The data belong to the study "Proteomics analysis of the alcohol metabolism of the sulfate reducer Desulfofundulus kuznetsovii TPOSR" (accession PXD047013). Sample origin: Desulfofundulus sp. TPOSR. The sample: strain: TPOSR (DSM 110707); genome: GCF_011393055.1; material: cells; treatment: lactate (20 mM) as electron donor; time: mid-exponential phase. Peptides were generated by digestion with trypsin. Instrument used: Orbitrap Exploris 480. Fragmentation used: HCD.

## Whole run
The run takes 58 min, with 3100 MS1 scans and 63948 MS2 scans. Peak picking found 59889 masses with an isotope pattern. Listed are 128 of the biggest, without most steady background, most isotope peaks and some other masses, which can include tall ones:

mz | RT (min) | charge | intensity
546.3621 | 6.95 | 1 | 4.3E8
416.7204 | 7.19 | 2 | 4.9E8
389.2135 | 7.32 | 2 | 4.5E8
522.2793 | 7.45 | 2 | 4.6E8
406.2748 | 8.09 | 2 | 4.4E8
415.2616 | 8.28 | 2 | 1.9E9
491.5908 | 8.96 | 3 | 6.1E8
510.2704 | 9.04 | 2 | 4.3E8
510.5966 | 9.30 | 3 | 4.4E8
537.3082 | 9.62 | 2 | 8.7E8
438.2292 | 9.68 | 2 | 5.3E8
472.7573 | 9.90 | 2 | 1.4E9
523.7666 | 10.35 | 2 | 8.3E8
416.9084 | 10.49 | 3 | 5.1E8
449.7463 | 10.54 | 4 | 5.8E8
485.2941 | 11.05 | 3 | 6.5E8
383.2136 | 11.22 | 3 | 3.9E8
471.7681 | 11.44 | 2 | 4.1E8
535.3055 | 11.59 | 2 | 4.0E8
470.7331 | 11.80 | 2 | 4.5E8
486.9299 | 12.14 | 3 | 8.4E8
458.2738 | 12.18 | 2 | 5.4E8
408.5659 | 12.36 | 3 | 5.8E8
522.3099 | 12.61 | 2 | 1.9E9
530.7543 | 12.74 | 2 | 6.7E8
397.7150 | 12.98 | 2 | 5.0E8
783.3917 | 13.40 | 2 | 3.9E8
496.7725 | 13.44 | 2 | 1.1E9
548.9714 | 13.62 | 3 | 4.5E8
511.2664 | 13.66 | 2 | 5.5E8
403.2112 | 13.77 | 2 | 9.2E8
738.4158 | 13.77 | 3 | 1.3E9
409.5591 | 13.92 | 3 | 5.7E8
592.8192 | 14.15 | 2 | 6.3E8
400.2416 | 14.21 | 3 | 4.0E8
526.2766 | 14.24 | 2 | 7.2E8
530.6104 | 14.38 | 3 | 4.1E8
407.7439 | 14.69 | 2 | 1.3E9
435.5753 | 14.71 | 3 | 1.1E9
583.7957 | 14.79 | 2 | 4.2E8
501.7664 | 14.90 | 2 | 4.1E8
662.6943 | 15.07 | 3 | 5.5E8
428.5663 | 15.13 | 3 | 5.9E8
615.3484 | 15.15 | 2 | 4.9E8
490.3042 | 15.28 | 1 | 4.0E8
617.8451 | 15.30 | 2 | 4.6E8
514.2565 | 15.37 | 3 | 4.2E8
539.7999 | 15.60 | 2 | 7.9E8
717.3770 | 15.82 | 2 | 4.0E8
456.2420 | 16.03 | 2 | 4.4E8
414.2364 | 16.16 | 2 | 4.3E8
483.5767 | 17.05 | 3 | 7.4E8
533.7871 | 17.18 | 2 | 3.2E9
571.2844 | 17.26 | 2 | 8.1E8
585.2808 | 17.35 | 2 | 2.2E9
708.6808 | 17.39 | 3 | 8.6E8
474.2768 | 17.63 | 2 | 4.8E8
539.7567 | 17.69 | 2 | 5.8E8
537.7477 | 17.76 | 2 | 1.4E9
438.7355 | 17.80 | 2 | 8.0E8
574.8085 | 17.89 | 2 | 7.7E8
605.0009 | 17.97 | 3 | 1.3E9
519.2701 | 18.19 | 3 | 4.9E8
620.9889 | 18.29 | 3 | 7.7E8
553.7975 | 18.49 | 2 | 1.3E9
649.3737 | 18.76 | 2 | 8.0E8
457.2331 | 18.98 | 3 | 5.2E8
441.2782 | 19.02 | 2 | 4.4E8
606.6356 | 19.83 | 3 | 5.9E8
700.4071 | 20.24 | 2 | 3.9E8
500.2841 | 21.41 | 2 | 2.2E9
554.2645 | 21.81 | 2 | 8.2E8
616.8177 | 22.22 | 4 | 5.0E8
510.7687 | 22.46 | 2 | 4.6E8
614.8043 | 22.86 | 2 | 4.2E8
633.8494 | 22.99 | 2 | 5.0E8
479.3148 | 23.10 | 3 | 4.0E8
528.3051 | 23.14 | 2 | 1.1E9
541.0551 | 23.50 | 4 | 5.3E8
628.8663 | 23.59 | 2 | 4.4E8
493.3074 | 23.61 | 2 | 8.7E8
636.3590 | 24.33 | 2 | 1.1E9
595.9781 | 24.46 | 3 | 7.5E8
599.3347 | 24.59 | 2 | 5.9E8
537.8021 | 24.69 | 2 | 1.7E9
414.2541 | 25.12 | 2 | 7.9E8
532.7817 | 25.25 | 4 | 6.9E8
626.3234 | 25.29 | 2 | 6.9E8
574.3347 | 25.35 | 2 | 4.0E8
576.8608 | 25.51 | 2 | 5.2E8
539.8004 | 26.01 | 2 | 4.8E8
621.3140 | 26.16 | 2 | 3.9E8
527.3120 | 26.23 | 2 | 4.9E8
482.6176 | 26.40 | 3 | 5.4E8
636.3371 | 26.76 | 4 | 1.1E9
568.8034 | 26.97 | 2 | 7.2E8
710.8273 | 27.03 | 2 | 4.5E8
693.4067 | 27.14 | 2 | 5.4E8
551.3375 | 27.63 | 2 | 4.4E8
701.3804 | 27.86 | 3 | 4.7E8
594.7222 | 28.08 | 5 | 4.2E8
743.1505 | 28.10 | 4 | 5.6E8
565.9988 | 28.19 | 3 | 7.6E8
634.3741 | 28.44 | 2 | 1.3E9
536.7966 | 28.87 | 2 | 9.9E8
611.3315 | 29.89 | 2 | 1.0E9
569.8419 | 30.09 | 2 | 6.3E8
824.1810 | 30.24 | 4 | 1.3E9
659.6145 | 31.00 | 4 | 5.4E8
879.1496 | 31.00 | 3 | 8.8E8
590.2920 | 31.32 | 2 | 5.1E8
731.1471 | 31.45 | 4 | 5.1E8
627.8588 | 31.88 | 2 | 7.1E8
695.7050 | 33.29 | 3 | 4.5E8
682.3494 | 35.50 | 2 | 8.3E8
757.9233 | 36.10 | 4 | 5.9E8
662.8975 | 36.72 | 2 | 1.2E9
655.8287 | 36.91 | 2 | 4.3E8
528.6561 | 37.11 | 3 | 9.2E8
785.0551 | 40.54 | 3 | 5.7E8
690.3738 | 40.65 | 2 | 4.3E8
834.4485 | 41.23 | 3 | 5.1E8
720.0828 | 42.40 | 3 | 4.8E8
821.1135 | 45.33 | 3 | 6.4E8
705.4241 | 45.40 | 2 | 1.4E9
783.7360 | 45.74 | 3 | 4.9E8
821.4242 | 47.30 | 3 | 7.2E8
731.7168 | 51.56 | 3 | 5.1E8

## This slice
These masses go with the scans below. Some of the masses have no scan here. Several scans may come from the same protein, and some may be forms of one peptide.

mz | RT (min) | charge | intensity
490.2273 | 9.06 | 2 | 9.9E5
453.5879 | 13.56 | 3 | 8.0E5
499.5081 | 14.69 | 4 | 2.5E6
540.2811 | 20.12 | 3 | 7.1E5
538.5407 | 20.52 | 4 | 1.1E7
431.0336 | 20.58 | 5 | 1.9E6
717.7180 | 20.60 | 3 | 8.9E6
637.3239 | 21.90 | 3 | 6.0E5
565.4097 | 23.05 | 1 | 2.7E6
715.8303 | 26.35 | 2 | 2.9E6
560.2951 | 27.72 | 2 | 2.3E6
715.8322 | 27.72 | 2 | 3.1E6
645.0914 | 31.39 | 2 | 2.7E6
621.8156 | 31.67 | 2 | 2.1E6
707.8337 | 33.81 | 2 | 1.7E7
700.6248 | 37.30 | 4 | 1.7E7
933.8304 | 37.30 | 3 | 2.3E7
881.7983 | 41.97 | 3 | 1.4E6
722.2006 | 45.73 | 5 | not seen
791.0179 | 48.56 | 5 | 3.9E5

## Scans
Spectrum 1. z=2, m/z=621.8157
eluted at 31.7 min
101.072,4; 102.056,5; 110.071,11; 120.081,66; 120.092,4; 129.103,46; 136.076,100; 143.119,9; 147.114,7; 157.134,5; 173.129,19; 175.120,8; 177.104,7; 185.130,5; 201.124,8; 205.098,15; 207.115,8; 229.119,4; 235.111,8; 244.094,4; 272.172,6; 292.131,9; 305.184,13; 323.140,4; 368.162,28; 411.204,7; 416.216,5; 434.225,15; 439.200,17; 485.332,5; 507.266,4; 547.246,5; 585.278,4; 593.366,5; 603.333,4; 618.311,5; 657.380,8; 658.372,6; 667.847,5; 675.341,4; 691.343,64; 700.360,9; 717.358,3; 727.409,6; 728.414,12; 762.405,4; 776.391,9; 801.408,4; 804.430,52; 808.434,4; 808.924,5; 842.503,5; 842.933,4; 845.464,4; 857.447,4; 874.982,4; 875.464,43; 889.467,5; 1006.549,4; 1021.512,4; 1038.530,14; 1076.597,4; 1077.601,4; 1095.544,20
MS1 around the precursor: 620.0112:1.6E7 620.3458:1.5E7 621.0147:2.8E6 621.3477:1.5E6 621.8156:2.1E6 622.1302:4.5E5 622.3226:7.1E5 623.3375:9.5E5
Assigned peaks: 102.06 (immonium E) | 120.08 (immonium F) | 129.10 (y(1)-18) | 136.08 (immonium Y) | 147.11 (y(1)) | 157.13 (int AI-28) | 177.10 (a(2)) | 185.13 (int AI) | 205.10 (b(2)) | 292.13 (int GYA) | 305.18 (y(3)) | 368.16 (b(3)) | 411.20 (a(4)) | 416.22 (y(4)-18) | 434.23 (y(4)) | 439.20 (b(4)) | 691.34 (y(6)) | 804.43 (y(7)) | 857.45 (y(8)-18) | 875.46 (y(8)) | 1021.51 (y(9)-17) | 1038.53 (y(9)) | 1095.54 (y(10))
Best candidate: FGYAIAWEGTK 0.99
Protein: Rhodanese-related sulfurtransferase (SAMN02745219_00175, A0A1M6AJZ1, Desulfofundulus thermosubterraneus)

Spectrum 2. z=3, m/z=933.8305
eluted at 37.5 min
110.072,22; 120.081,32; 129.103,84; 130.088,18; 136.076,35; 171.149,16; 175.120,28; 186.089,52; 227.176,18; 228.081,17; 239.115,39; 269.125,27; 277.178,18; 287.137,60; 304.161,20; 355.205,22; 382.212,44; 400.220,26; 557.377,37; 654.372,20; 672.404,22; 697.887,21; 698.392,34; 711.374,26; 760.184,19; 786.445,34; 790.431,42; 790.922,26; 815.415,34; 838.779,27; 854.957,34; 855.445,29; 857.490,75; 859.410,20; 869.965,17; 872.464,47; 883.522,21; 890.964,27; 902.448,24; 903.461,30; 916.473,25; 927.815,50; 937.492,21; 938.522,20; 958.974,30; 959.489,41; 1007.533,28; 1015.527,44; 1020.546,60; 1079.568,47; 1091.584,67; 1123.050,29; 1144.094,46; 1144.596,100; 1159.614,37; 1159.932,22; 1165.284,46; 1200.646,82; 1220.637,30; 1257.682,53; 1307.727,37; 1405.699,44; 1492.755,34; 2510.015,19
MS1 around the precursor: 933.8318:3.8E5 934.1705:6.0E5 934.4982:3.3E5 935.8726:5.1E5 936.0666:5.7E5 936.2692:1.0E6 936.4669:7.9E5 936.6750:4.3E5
Assigned peaks: 110.07 (immonium H) | 136.08 (immonium Y) | 175.12 (y(1)) | 186.09 (b(2)) | 227.18 (int II) | 269.13 (b(3)-18) | 287.14 (b(3)) | 382.21 (b(4)-18) | 400.22 (b(4)) | 557.38 (y(5)) | 654.37 (b(12)^2) | 672.40 (y(6)) | 697.89 (b(13)^2) | 698.39 (b(13)^2 13C) | 786.45 (y(7)) | 790.43 (b(15)^2) | 815.42 (y(15)^2) | 854.96 (b(16)^2) | 857.49 (y(8)) | 883.52 (b(8)) | 902.45 (y(17)^2) | 927.82 (p-18^3) | 958.97 (y(18)^2) | 1007.53 (b(19)^2) | 1015.53 (y(19)^2) | 1020.55 (y(9)) | 1079.57 (y(20)^2) | 1091.58 (y(10)) | 1144.09 (y(21)^2) | 1144.60 (y(21)^2 13C) | 1200.65 (y(22)^2) | 1220.64 (y(11)) | 1307.73 (b(12)) | 1405.70 (y(13)) | 1492.76 (y(14))
Best candidate: GQTIIEKILSSHSGQEAYANDIVVAR 0.99
Protein: 3-isopropylmalate dehydratase large subunit (leuC, A0A1M6ISZ5, Desulfofundulus thermosubterraneus)

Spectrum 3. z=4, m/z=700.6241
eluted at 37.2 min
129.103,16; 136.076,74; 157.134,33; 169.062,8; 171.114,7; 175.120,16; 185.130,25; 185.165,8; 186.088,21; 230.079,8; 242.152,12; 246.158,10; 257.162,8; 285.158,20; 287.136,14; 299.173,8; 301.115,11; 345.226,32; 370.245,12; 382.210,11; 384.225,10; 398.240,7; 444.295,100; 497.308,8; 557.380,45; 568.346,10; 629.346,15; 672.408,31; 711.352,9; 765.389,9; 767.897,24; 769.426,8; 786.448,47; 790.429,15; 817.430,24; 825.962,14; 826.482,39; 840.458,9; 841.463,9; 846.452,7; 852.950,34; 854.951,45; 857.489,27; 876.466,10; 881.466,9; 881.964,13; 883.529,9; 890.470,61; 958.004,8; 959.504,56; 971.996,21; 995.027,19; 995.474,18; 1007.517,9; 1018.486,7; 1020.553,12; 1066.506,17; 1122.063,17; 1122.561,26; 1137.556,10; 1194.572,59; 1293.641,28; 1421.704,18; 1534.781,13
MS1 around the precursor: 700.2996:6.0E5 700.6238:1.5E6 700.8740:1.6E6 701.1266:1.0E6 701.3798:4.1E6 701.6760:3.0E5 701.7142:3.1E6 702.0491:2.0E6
The same neutral mass as scan 2, at another charge and at about the same time. Shared peaks include scan 2's b(16)^2, b(19)^2, y(1), y(5), y(6), y(7), y(8) and y(9).
Assigned peaks: 136.08 (immonium Y) | 169.06 (b(2)-17) | 171.11 (int VA) | 175.12 (y(1)) | 186.09 (b(2)) | 230.08 (int ND) | 246.16 (y(2)) | 287.14 (b(3)) | 301.12 (int AND) | 345.23 (y(3)) | 382.21 (b(4)-18) | 444.30 (y(4)) | 557.38 (y(5)) | 672.41 (y(6)) | 769.43 (y(7)-17) | 786.45 (y(7)) | 790.43 (b(15)^2) | 840.46 (y(8)-17) | 841.46 (y(8)-17 13C) | 854.95 (b(16)^2) | 857.49 (y(8)) | 881.47 (b(17)-18^2) | 881.96 (b(17)-17^2) | 883.53 (b(8)) | 890.47 (b(17)^2) | 972.00 (b(18)^2) | 1007.52 (b(19)^2) | 1020.55 (y(9)) | 1122.06 (b(21)^2) | 1122.56 (b(21)^2 13C)
Best candidate: GQTIIEKILSSHSGQEAYANDIVVAR 0.99
Protein: 3-isopropylmalate dehydratase large subunit (leuC, A0A1M6ISZ5, Desulfofundulus thermosubterraneus)
Another precursor seems to contribute: LAGGVAVIQVGAATETEMKEK (3+, m/z 701.38): 185.13 (b(2)) | 242.15 (b(3)) | 299.17 (b(4)) | 398.24 (b(5)) | 568.35 (b(7)) | 765.39 (y(6)) | 995.47 (y(8)) | 1066.51 (y(9)) | 1137.56 (y(10)) | 1194.57 (y(11)) | 1293.64 (y(12)) | 1421.70 (y(13)) | 1534.78 (y(14))

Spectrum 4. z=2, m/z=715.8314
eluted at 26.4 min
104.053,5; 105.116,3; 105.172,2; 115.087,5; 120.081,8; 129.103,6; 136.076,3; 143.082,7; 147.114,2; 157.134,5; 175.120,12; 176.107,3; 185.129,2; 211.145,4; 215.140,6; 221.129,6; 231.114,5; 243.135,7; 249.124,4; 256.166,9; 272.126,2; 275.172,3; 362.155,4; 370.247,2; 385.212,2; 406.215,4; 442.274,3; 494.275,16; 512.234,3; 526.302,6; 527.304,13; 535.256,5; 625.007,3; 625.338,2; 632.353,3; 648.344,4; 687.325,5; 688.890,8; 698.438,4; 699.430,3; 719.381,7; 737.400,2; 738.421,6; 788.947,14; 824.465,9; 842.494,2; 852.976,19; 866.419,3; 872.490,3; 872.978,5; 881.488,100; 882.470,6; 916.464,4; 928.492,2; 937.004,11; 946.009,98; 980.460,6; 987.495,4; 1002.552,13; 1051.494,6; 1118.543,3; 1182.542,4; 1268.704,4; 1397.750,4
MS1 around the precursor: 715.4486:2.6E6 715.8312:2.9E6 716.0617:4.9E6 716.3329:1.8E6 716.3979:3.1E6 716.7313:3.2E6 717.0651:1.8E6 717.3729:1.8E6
Assigned peaks: 104.05 (immonium M) | 120.08 (immonium F) | 129.10 (y(1)-18) | 147.11 (y(1)) | 221.13 (a(2)) | 231.11 (b(2)-18) | 249.12 (b(2)) | 275.17 (y(3)) | 362.16 (b(3)-18) | 406.22 (y(4)) | 535.26 (y(5)) | 648.34 (y(6)) | 719.38 (y(7)) | 866.42 (y(8)) | 916.46 (y(9)-64) | 980.46 (y(9)) | 987.50 (y(10)-64) | 1051.49 (y(10)) | 1118.54 (y(11)-64) | 1182.54 (y(11))
Best candidate: FTMANM[Oxidation]AIEMGAK 0.90
Protein: 3-isopropylmalate dehydratase large subunit (leuC, A0A1M6ISZ5, Desulfofundulus thermosubterraneus)
Another precursor seems to contribute: AAIEGGATVIQLREKDFTAR (3+, m/z 716.06): 143.08 (b(2)) | 175.12 (y(1)) | 256.17 (b(3)) | 385.21 (b(4)) | 494.28 (y(4)) | 737.40 (y(6))

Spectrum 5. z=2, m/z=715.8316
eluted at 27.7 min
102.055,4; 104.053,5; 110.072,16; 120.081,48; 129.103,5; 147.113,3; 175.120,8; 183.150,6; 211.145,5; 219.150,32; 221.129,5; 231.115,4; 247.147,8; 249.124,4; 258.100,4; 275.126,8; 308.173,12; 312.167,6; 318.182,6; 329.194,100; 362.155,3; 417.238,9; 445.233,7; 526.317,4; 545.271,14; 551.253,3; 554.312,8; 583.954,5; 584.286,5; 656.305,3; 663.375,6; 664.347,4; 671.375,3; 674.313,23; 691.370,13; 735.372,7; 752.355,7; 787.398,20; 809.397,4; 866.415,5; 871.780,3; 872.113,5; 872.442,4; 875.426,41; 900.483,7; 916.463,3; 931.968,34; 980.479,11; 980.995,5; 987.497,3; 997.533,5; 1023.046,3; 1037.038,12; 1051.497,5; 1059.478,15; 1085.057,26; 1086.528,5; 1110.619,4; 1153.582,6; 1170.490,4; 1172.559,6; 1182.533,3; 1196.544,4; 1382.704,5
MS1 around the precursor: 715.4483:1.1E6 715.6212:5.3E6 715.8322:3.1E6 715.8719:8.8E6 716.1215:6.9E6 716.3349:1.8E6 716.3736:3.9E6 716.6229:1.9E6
The same precursor as scan 4. A modification may sit on another residue here, which would move the fragments between the two sites. Recurring here: scan 4's b(2), y(1), y(8), y(10) and y(11).
Assigned peaks: 102.06 (immonium E) | 104.05 (immonium M) | 120.08 (immonium F) | 129.10 (y(1)-18) | 147.11 (y(1)) | 221.13 (a(2)) | 231.12 (b(2)-18) | 249.12 (b(2)) | 362.16 (b(3)-18) | 551.25 (y(5)) | 671.38 (y(7)-64) | 735.37 (y(7)) | 866.42 (y(8)) | 916.46 (y(9)-64) | 987.50 (y(10)-64) | 1051.50 (y(10)) | 1182.53 (y(11))
Best candidate: FTMANMAIEM[Oxidation]GAK 0.90
Protein: 3-isopropylmalate dehydratase large subunit (leuC, A0A1M6ISZ5, Desulfofundulus thermosubterraneus)

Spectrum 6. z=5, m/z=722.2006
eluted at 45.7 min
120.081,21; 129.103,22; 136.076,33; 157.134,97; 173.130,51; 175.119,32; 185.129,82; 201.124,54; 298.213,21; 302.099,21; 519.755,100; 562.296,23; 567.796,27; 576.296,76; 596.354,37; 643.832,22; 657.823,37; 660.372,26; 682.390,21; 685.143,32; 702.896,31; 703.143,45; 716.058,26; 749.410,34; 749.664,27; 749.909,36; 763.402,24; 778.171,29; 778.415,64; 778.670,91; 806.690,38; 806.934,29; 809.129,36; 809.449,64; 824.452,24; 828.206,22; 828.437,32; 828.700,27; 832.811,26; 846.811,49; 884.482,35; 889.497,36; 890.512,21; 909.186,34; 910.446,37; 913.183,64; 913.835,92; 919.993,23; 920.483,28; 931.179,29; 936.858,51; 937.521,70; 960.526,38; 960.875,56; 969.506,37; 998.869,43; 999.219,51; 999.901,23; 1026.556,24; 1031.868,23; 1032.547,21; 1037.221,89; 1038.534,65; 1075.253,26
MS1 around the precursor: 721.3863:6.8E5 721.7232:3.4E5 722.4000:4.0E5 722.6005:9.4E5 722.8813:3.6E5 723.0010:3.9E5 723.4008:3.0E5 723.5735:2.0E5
Assigned peaks: no ion series assigned
Best candidate: unidentified

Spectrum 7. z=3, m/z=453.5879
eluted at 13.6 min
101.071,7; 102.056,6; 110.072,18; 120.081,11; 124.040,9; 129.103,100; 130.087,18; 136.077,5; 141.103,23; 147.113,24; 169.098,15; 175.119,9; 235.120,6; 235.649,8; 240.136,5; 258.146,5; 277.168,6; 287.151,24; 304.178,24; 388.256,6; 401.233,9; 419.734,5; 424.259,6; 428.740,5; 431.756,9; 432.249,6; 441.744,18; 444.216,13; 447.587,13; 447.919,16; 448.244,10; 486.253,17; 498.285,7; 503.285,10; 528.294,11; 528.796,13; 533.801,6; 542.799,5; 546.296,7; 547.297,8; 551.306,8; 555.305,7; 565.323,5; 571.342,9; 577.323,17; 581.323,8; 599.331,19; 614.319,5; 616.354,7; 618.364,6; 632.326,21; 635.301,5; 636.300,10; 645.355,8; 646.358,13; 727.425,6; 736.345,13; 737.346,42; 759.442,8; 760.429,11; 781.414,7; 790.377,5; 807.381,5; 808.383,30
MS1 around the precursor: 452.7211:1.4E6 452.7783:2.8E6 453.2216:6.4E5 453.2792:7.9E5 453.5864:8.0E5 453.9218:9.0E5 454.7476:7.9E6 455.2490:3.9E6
Assigned peaks: 101.07 (immonium Q) | 102.06 (immonium E) | 120.08 (immonium F) | 129.10 (y(1)-18) | 130.09 (y(1)-17) | 147.11 (y(1)) | 258.15 (y(2)-17) | 287.15 (b(2)-17) | 304.18 (b(2)) | 388.26 (y(3)) | 401.23 (b(3)) | 419.73 (b(7)-18^2) | 428.74 (b(7)^2) | 447.59 (p-18^3) | 447.92 (p-18^3 13C) | 486.25 (b(8)^2) | 498.29 (b(4)) | 503.29 (y(4)) | 528.29 (y(9)^2) | 528.80 (y(9)^2 13C) | 542.80 (b(9)^2) | 571.34 (a(5)) | 581.32 (b(5)-18) | 599.33 (b(5)) | 760.43 (y(6))
Best candidate: FRPPTEKDLQK 0.75 or FRPPTKEDLQK 0.20
Protein: Glycosyltransferase involved in cell wall bisynthesis (SAMN02745219_02886, A0A1M6KH69, Desulfofundulus thermosubterraneus), if the peptide is right

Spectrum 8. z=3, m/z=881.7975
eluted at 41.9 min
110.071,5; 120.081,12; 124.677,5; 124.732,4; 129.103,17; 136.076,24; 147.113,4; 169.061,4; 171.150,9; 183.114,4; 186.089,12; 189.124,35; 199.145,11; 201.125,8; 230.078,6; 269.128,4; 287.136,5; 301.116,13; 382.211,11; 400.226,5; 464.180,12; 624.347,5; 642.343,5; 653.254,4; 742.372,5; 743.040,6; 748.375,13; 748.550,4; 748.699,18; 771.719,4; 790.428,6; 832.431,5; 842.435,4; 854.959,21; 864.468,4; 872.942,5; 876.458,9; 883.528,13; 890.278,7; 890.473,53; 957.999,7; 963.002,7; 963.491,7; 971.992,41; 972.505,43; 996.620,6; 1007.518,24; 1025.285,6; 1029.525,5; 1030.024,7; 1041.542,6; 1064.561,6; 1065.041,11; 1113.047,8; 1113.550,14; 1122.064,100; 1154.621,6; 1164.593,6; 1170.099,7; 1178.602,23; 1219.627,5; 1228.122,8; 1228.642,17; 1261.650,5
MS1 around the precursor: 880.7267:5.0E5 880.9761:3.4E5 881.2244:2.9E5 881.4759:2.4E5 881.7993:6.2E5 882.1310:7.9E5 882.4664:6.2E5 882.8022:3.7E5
Compared with scan 3, the neutral mass is about 156.10 Da lighter. Shared peaks include that scan's b(3), b(8), b(15)^2, b(16)^2, b(17)^2, b(18)^2, b(19)^2 and b(21)^2. Shifted by that mass: that scan's y(3) to 189.12 (y(2) here).
Assigned peaks: 110.07 (immonium H) | 136.08 (immonium Y) | 169.06 (b(2)-17) | 171.15 (int VV-28) | 183.11 (int LS-18) | 186.09 (b(2)) | 189.12 (y(2)) | 199.15 (int VV) | 201.13 (int LS) | 230.08 (int ND) | 269.13 (b(3)-18) | 287.14 (b(3)) | 301.12 (int AND) | 382.21 (b(4)-18) | 400.23 (b(4)) | 464.18 (int YAND) | 624.35 (b(6)-18) | 642.34 (b(6)) | 790.43 (b(15)^2) | 854.96 (b(16)^2) | 883.53 (b(8)) | 890.47 (b(17)^2) | 963.00 (b(18)-18^2) | 963.49 (b(18)-17^2) | 971.99 (b(18)^2) | 996.62 (b(9)) | 1007.52 (b(19)^2) | 1113.05 (b(21)-18^2) | 1113.55 (b(21)-17^2) | 1122.06 (b(21)^2) | 1170.10 (b(22)-17^2) | 1178.60 (b(22)^2) | 1219.63 (b(23)-17^2) | 1228.12 (b(23)^2)
Best candidate: GQTIIEKILSSHSGQEAYANDIVVA 0.99
Protein: 3-isopropylmalate dehydratase large subunit (leuC, A0A1M6ISZ5, Desulfofundulus thermosubterraneus)

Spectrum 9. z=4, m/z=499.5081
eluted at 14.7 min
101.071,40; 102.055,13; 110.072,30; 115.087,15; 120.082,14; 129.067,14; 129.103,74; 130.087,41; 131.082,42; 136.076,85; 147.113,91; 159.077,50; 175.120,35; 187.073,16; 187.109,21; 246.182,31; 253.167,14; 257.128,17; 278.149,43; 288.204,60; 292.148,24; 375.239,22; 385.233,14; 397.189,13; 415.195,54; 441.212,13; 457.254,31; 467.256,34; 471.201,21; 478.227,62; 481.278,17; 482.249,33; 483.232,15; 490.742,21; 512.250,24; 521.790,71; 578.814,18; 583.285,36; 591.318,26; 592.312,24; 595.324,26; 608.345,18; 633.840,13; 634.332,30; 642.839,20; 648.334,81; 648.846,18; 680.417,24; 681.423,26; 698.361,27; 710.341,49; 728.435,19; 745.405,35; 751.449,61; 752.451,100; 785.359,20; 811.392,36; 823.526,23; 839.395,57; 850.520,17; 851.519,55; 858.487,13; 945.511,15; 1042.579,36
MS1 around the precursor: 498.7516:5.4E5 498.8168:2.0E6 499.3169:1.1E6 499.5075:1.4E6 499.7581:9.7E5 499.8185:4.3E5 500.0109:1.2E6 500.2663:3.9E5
Assigned peaks: 101.07 (immonium Q) | 110.07 (immonium H) | 120.08 (immonium F) | 129.10 (y(1)-18) | 130.09 (y(1)-17) | 147.11 (y(1)) | 246.18 (y(2)) | 292.15 (b(6)^2) | 375.24 (y(3)-18) | 397.19 (b(4)-18) | 415.20 (b(4)) | 512.25 (b(5)) | 521.79 (y(9)^2) | 578.81 (y(10)^2) | 583.29 (b(6)) | 591.32 (y(5)-17) | 608.35 (y(5)) | 633.84 (y(11)-18^2) | 634.33 (y(11)-17^2) | 642.84 (y(11)^2) | 698.36 (y(12)-17^2) | 745.41 (y(6)) | 839.40 (b(8)) | 858.49 (y(7)) | 945.51 (y(8)) | 1042.58 (y(9))
Best candidate: GKNDPAQQNPSIHTNFVK 0.99
Protein: Rhodanese-related sulfurtransferase (SAMN02745219_00175, A0A1M6AJZ1, Desulfofundulus thermosubterraneus)

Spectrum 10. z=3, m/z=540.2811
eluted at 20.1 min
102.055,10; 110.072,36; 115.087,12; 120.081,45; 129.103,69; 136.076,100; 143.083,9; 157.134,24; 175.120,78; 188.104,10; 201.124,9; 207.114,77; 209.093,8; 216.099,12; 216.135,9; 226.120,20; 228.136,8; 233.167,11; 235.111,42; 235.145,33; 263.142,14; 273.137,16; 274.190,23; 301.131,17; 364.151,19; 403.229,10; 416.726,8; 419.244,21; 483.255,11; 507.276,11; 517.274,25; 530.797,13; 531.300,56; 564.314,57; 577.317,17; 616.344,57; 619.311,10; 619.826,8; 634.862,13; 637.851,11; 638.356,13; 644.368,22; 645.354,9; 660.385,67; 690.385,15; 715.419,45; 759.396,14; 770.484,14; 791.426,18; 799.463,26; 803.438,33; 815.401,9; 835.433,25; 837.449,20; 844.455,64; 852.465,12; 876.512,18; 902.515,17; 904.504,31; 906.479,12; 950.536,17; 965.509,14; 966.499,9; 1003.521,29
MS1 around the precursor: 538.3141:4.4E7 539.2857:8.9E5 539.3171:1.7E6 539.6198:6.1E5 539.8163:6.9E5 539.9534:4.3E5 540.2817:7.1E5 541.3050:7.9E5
Assigned peaks: 102.06 (immonium E) | 120.08 (immonium F) | 175.12 (y(1)) | 188.10 (a(2)) | 216.10 (b(2)) | 507.28 (y(10)-17^2) | 564.31 (y(11)^2) | 637.85 (y(12)^2) | 638.36 (y(12)^2 13C) | 803.44 (y(8)) | 902.52 (y(9))
Best candidate: NTEFPQVGGSDKLAR 0.75
Protein: Probable membrane transporter protein (SAMN02745219_00280, A0A1M6B285, Desulfofundulus thermosubterraneus), if the peptide is right

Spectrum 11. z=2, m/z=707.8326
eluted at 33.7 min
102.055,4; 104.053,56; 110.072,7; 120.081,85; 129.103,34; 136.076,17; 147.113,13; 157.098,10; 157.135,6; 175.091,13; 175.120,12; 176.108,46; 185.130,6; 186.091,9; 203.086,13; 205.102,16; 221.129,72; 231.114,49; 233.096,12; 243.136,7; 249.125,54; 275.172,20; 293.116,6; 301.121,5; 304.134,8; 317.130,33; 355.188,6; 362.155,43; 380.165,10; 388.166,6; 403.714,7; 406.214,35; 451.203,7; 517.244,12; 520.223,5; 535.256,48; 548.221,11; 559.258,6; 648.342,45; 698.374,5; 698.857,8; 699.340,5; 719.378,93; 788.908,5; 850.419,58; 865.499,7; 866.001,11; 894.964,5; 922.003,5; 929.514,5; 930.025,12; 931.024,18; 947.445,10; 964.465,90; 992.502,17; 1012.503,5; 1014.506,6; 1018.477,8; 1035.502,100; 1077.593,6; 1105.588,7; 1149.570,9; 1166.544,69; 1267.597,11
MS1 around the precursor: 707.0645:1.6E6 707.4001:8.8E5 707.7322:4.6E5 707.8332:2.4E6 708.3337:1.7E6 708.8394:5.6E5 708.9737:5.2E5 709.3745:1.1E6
Against scan 4, this peptide measures about 16.00 Da lighter. The peaks in common include scan 4's b(2), y(1), y(3), y(4), y(5), y(6) and y(7). Shifted by that mass: that scan's y(8) to 850.42, y(9) to 964.47, y(10) to 1035.50, y(11) to 1166.54.
Assigned peaks: 102.06 (immonium E) | 104.05 (immonium M) | 120.08 (immonium F) | 129.10 (y(1)-18) | 147.11 (y(1)) | 157.14 (int AI-28) | 175.09 (int MA-28) | 185.13 (int AI) | 203.09 (int MA) | 205.10 (int TM-28) | 221.13 (a(2)) | 231.11 (b(2)-18) | 233.10 (int TM) | 243.14 (int IE) | 249.13 (b(2)) | 275.17 (y(3)) | 304.13 (int TMA) | 317.13 (int MAN) | 362.16 (b(3)-18) | 380.17 (b(3)) | 388.17 (int ANMA) | 406.21 (y(4)) | 451.20 (b(4)) | 517.24 (y(5)-18) | 535.26 (y(5)) | 548.22 (b(5)-17) | 648.34 (y(6)) | 719.38 (y(7)) | 850.42 (y(8)) | 947.45 (y(9)-17) | 964.47 (y(9)) | 1018.48 (y(10)-17) | 1035.50 (y(10)) | 1166.54 (y(11)) | 1267.60 (y(12))
Best candidate: FTMANMAIEMGAK 0.99
Protein: 3-isopropylmalate dehydratase large subunit (leuC, A0A1M6ISZ5, Desulfofundulus thermosubterraneus)

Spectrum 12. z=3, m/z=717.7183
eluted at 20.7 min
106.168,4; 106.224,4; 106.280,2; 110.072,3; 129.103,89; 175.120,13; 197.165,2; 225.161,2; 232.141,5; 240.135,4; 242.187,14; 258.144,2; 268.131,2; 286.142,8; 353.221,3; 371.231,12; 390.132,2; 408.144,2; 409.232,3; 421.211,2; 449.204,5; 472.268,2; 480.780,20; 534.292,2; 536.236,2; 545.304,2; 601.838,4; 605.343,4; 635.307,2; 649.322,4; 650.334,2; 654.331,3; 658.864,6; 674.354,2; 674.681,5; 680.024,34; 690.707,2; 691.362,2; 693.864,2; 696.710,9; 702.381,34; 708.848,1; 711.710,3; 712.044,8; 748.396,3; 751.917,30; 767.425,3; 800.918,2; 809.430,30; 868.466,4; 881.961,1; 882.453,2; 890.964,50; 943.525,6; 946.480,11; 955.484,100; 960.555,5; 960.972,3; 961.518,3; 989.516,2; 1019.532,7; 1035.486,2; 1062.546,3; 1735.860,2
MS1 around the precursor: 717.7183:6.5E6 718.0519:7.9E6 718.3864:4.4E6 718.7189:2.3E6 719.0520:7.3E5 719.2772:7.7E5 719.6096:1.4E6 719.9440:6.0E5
Assigned peaks: 110.07 (immonium H) | 175.12 (y(1)) | 225.16 (b(2)-17) | 240.14 (int KE-18) | 242.19 (b(2)) | 258.14 (int KE) | 353.22 (b(3)-18) | 371.23 (b(3)) | 390.13 (int EYD-18) | 408.14 (int EYD) | 409.23 (y(3)) | 421.21 (int KEY) | 472.27 (y(8)-17^2) | 480.78 (y(8)^2) | 534.29 (b(4)) | 536.24 (int KEYD) | 545.30 (y(9)^2) | 601.84 (y(10)^2) | 649.32 (b(5)) | 658.86 (y(11)^2) | 680.02 (y(17)^3) | 693.86 (y(12)-17^2) | 702.38 (y(12)^2) | 711.71 (p-18^3) | 712.04 (p-17^3) | 748.40 (b(6)) | 751.92 (y(13)^2) | 800.92 (y(14)-17^2) | 809.43 (y(14)^2) | 881.96 (y(15)-18^2) | 882.45 (y(15)-17^2) | 890.96 (y(15)^2) | 943.53 (y(8)-17) | 946.48 (y(16)-18^2) | 955.48 (y(16)^2) | 960.56 (y(8)) | 1019.53 (y(17)^2) | 1062.55 (b(9))
Best candidate: IKEYDVSNLEPQVARPHR 0.99
Protein: 3-isopropylmalate dehydratase large subunit (leuC, A0A1M6ISZ5, Desulfofundulus thermosubterraneus)

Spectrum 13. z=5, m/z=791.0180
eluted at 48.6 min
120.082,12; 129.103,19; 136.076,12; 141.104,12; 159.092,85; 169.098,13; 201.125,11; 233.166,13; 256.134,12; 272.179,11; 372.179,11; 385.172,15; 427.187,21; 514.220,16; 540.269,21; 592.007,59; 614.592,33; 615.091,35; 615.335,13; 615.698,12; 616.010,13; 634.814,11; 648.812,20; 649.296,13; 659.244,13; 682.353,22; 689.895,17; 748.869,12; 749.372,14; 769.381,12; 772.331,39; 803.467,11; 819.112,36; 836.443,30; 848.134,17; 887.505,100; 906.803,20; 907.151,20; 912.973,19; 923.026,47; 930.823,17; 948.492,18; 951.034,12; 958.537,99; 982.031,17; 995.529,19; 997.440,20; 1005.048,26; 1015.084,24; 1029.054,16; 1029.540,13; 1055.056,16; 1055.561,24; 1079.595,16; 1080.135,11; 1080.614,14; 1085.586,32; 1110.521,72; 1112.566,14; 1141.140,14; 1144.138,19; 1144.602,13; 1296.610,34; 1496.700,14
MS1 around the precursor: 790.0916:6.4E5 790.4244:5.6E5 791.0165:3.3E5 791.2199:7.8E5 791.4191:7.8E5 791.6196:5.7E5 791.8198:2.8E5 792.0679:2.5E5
Assigned peaks: 136.08 (immonium Y) | 141.10 (int PA-28) | 159.09 (immonium W) | 169.10 (int PA) | 201.13 (int IS) | 372.18 (int EEI) | 385.17 (int SPAE) | 540.27 (int PAEEI) | 592.01 (y(17)^3) | 648.81 (b(12)^2) | 659.24 (b(6)) | 682.35 (y(6)) | 689.90 (y(13)^2) | 748.87 (b(14)^2) | 749.37 (b(14)^2 13C) | 772.33 (b(7)) | 803.47 (y(15)^2) | 819.11 (y(24)^3) | 848.13 (y(25)^3) | 887.51 (y(17)^2) | 923.03 (y(18)^2) | 958.54 (y(19)^2) | 995.53 (y(9)) | 997.44 (b(10)) | 1015.08 (y(20)^2) | 1079.60 (y(21)^2) | 1110.52 (b(11)) | 1144.14 (y(22)^2) | 1296.61 (b(12)) | 1496.70 (b(14))
Best candidate: DYDAGHIPGAIWISPAEEIAAPANLAALKEALEAHVAR 0.90
Protein: Rhodanese-related sulfurtransferase (SAMN02745219_00175, A0A1M6AJZ1, Desulfofundulus thermosubterraneus)

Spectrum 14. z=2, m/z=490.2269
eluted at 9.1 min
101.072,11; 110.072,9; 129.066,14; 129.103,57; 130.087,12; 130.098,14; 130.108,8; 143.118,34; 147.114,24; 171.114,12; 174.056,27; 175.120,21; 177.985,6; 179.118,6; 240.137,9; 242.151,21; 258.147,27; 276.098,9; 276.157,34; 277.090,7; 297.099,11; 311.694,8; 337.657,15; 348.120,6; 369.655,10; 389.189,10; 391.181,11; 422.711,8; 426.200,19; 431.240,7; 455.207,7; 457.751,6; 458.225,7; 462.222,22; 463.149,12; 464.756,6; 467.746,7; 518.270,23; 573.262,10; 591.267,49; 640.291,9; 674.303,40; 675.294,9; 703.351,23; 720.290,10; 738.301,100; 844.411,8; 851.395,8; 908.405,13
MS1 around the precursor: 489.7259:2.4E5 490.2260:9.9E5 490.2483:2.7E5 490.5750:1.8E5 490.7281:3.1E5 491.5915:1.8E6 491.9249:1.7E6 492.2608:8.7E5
Assigned peaks: 101.07 (a(2)) | 129.07 (b(2)) | 129.10 (y(1)-18) | 130.09 (y(1)-17) | 143.12 (int GI-28) | 147.11 (y(1)) | 171.11 (int GI) | 242.15 (b(3)) | 258.15 (y(2)-18) | 276.16 (y(2)) | 277.09 (int M[Oxidation]E) | 337.66 (y(6)-64^2) | 369.66 (y(6)^2) | 389.19 (b(4)) | 391.18 (y(3)) | 426.20 (y(7)^2) | 458.23 (p-64^2) | 462.22 (y(4)) | 463.15 (int M[Oxidation]EAD) | 573.26 (y(5)-18) | 591.27 (y(5)) | 674.30 (y(6)-64) | 720.29 (y(6)-18) | 738.30 (y(6)) | 844.41 (y(8)-64) | 851.40 (y(7)) | 908.41 (y(8))
Best candidate: AGIM[Oxidation]EADEK 0.99
Protein: 3-isopropylmalate dehydratase large subunit (leuC, A0A1M6ISZ5, Desulfofundulus thermosubterraneus)

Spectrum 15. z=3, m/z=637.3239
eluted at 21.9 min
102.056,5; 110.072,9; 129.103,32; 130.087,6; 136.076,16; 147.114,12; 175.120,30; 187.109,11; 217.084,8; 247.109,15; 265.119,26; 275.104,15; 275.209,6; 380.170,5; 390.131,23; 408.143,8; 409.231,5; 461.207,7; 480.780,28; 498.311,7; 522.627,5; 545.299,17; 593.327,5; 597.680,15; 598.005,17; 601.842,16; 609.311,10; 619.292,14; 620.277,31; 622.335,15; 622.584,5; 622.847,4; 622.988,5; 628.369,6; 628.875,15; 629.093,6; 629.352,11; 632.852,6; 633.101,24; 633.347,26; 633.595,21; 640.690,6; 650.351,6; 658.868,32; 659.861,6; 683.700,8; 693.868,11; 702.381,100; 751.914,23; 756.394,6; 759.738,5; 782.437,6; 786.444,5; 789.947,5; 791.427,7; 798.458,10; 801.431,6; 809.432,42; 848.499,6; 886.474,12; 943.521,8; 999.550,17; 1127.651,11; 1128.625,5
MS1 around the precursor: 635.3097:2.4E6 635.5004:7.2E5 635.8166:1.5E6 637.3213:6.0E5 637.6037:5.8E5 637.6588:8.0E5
Compared with scan 12, this peptide measures about 241.18 Da lighter. Shared peaks include that scan's y(3), y(8)^2, y(9)^2, y(10)^2, y(11)^2, y(12)^2, y(13)^2 and y(14)^2. Shifted by that mass: that scan's b(5) to 408.14 (b(3) here).
Assigned peaks: 102.06 (a(1)) | 110.07 (immonium H) | 136.08 (immonium Y) | 175.12 (y(1)) | 187.11 (int VS) | 265.12 (a(2)) | 275.10 (b(2)-18) | 390.13 (b(3)-18) | 408.14 (b(3)) | 409.23 (y(3)) | 480.78 (y(8)^2) | 545.30 (y(9)^2) | 593.33 (y(10)-17^2) | 601.84 (y(10)^2) | 650.35 (y(11)-17^2) | 658.87 (y(11)^2) | 693.87 (y(12)-17^2) | 702.38 (y(12)^2) | 751.91 (y(13)^2) | 809.43 (y(14)^2) | 943.52 (y(8)-17)
Best candidate: EYDVSNLEPQVARPHR 0.99
Protein: 3-isopropylmalate dehydratase large subunit (leuC, A0A1M6ISZ5, Desulfofundulus thermosubterraneus)

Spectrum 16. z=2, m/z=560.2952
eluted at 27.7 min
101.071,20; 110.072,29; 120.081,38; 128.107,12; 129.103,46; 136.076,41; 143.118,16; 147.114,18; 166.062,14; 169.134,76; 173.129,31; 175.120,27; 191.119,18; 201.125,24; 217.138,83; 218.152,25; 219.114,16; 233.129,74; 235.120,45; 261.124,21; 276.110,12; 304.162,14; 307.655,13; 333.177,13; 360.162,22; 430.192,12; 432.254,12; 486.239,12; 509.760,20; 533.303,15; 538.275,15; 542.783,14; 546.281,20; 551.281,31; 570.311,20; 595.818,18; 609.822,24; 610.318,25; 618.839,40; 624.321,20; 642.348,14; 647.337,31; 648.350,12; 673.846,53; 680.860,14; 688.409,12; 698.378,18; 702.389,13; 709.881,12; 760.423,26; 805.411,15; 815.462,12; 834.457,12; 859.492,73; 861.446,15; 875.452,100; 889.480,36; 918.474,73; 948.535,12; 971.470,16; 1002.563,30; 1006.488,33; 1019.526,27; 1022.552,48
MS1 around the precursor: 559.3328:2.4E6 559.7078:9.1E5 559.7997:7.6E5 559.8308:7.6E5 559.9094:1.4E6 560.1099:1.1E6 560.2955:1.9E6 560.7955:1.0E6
Assigned peaks: 129.10 (y(1)-18) | 147.11 (y(1)) | 201.13 (y(2)-17) | 217.14 (a(2)) | 218.15 (y(2)) | 333.18 (y(3)) | 360.16 (b(3)) | 533.30 (y(5)) | 551.28 (p-18^2) | 647.34 (y(6)) | 760.42 (y(7)) | 875.45 (y(8)) | 1006.49 (y(9))
Best candidate: LMDLNSLDAK 0.90
Protein: Glycosyltransferase involved in cell wall bisynthesis (SAMN02745219_02886, A0A1M6KH69, Desulfofundulus thermosubterraneus)

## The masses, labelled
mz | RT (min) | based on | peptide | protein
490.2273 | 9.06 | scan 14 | AGIM[Oxidation]EADEK | leuC
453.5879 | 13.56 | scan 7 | FRPPTEKDLQK (uncertain) | Glycosyltransferase involved in cell wall bisynthesis (A0A1M6KH69), if the peptide is right
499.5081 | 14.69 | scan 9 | GKNDPAQQNPSIHTNFVK | Rhodanese-related sulfurtransferase (A0A1M6AJZ1)
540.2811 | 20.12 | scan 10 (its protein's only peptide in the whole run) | NTEFPQVGGSDKLAR (uncertain) | Probable membrane transporter protein (A0A1M6B285), if the peptide is right (rests on one peptide)
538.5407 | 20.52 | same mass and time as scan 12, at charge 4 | IKEYDVSNLEPQVARPHR | leuC
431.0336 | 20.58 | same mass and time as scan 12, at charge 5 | IKEYDVSNLEPQVARPHR | leuC
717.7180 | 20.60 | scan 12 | IKEYDVSNLEPQVARPHR | leuC
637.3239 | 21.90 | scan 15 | EYDVSNLEPQVARPHR | leuC
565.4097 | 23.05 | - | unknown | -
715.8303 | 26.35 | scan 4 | FTMANM[Oxidation]AIEMGAK | leuC
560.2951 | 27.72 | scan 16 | LMDLNSLDAK | Glycosyltransferase involved in cell wall bisynthesis (A0A1M6KH69)
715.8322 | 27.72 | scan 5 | FTMANMAIEM[Oxidation]GAK | leuC
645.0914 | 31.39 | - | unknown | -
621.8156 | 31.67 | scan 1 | FGYAIAWEGTK | Rhodanese-related sulfurtransferase (A0A1M6AJZ1)
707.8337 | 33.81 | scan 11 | FTMANMAIEMGAK | leuC
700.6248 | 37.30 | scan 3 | GQTIIEKILSSHSGQEAYANDIVVAR | leuC
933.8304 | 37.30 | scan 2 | GQTIIEKILSSHSGQEAYANDIVVAR | leuC
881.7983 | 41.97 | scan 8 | GQTIIEKILSSHSGQEAYANDIVVA | leuC
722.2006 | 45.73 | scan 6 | unknown | -
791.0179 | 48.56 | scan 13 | DYDAGHIPGAIWISPAEEIAAPANLAALKEALEAHVAR | Rhodanese-related sulfurtransferase (A0A1M6AJZ1)

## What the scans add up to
- Scans 1, 9 and 13: 3 peptides of Rhodanese-related sulfurtransferase (SAMN02745219_00175, A0A1M6AJZ1, Desulfofundulus thermosubterraneus). These scans cover residues 87-104, 147-184 and 219-229 of its 254 residues.
- Scans 2, 3, 4, 5, 8, 11, 12, 14 and 15: 6 peptides of 3-isopropylmalate dehydratase large subunit (leuC, A0A1M6ISZ5, Desulfofundulus thermosubterraneus). These scans cover residues 2-27, 209-230 and 257-274 of its 418 residues.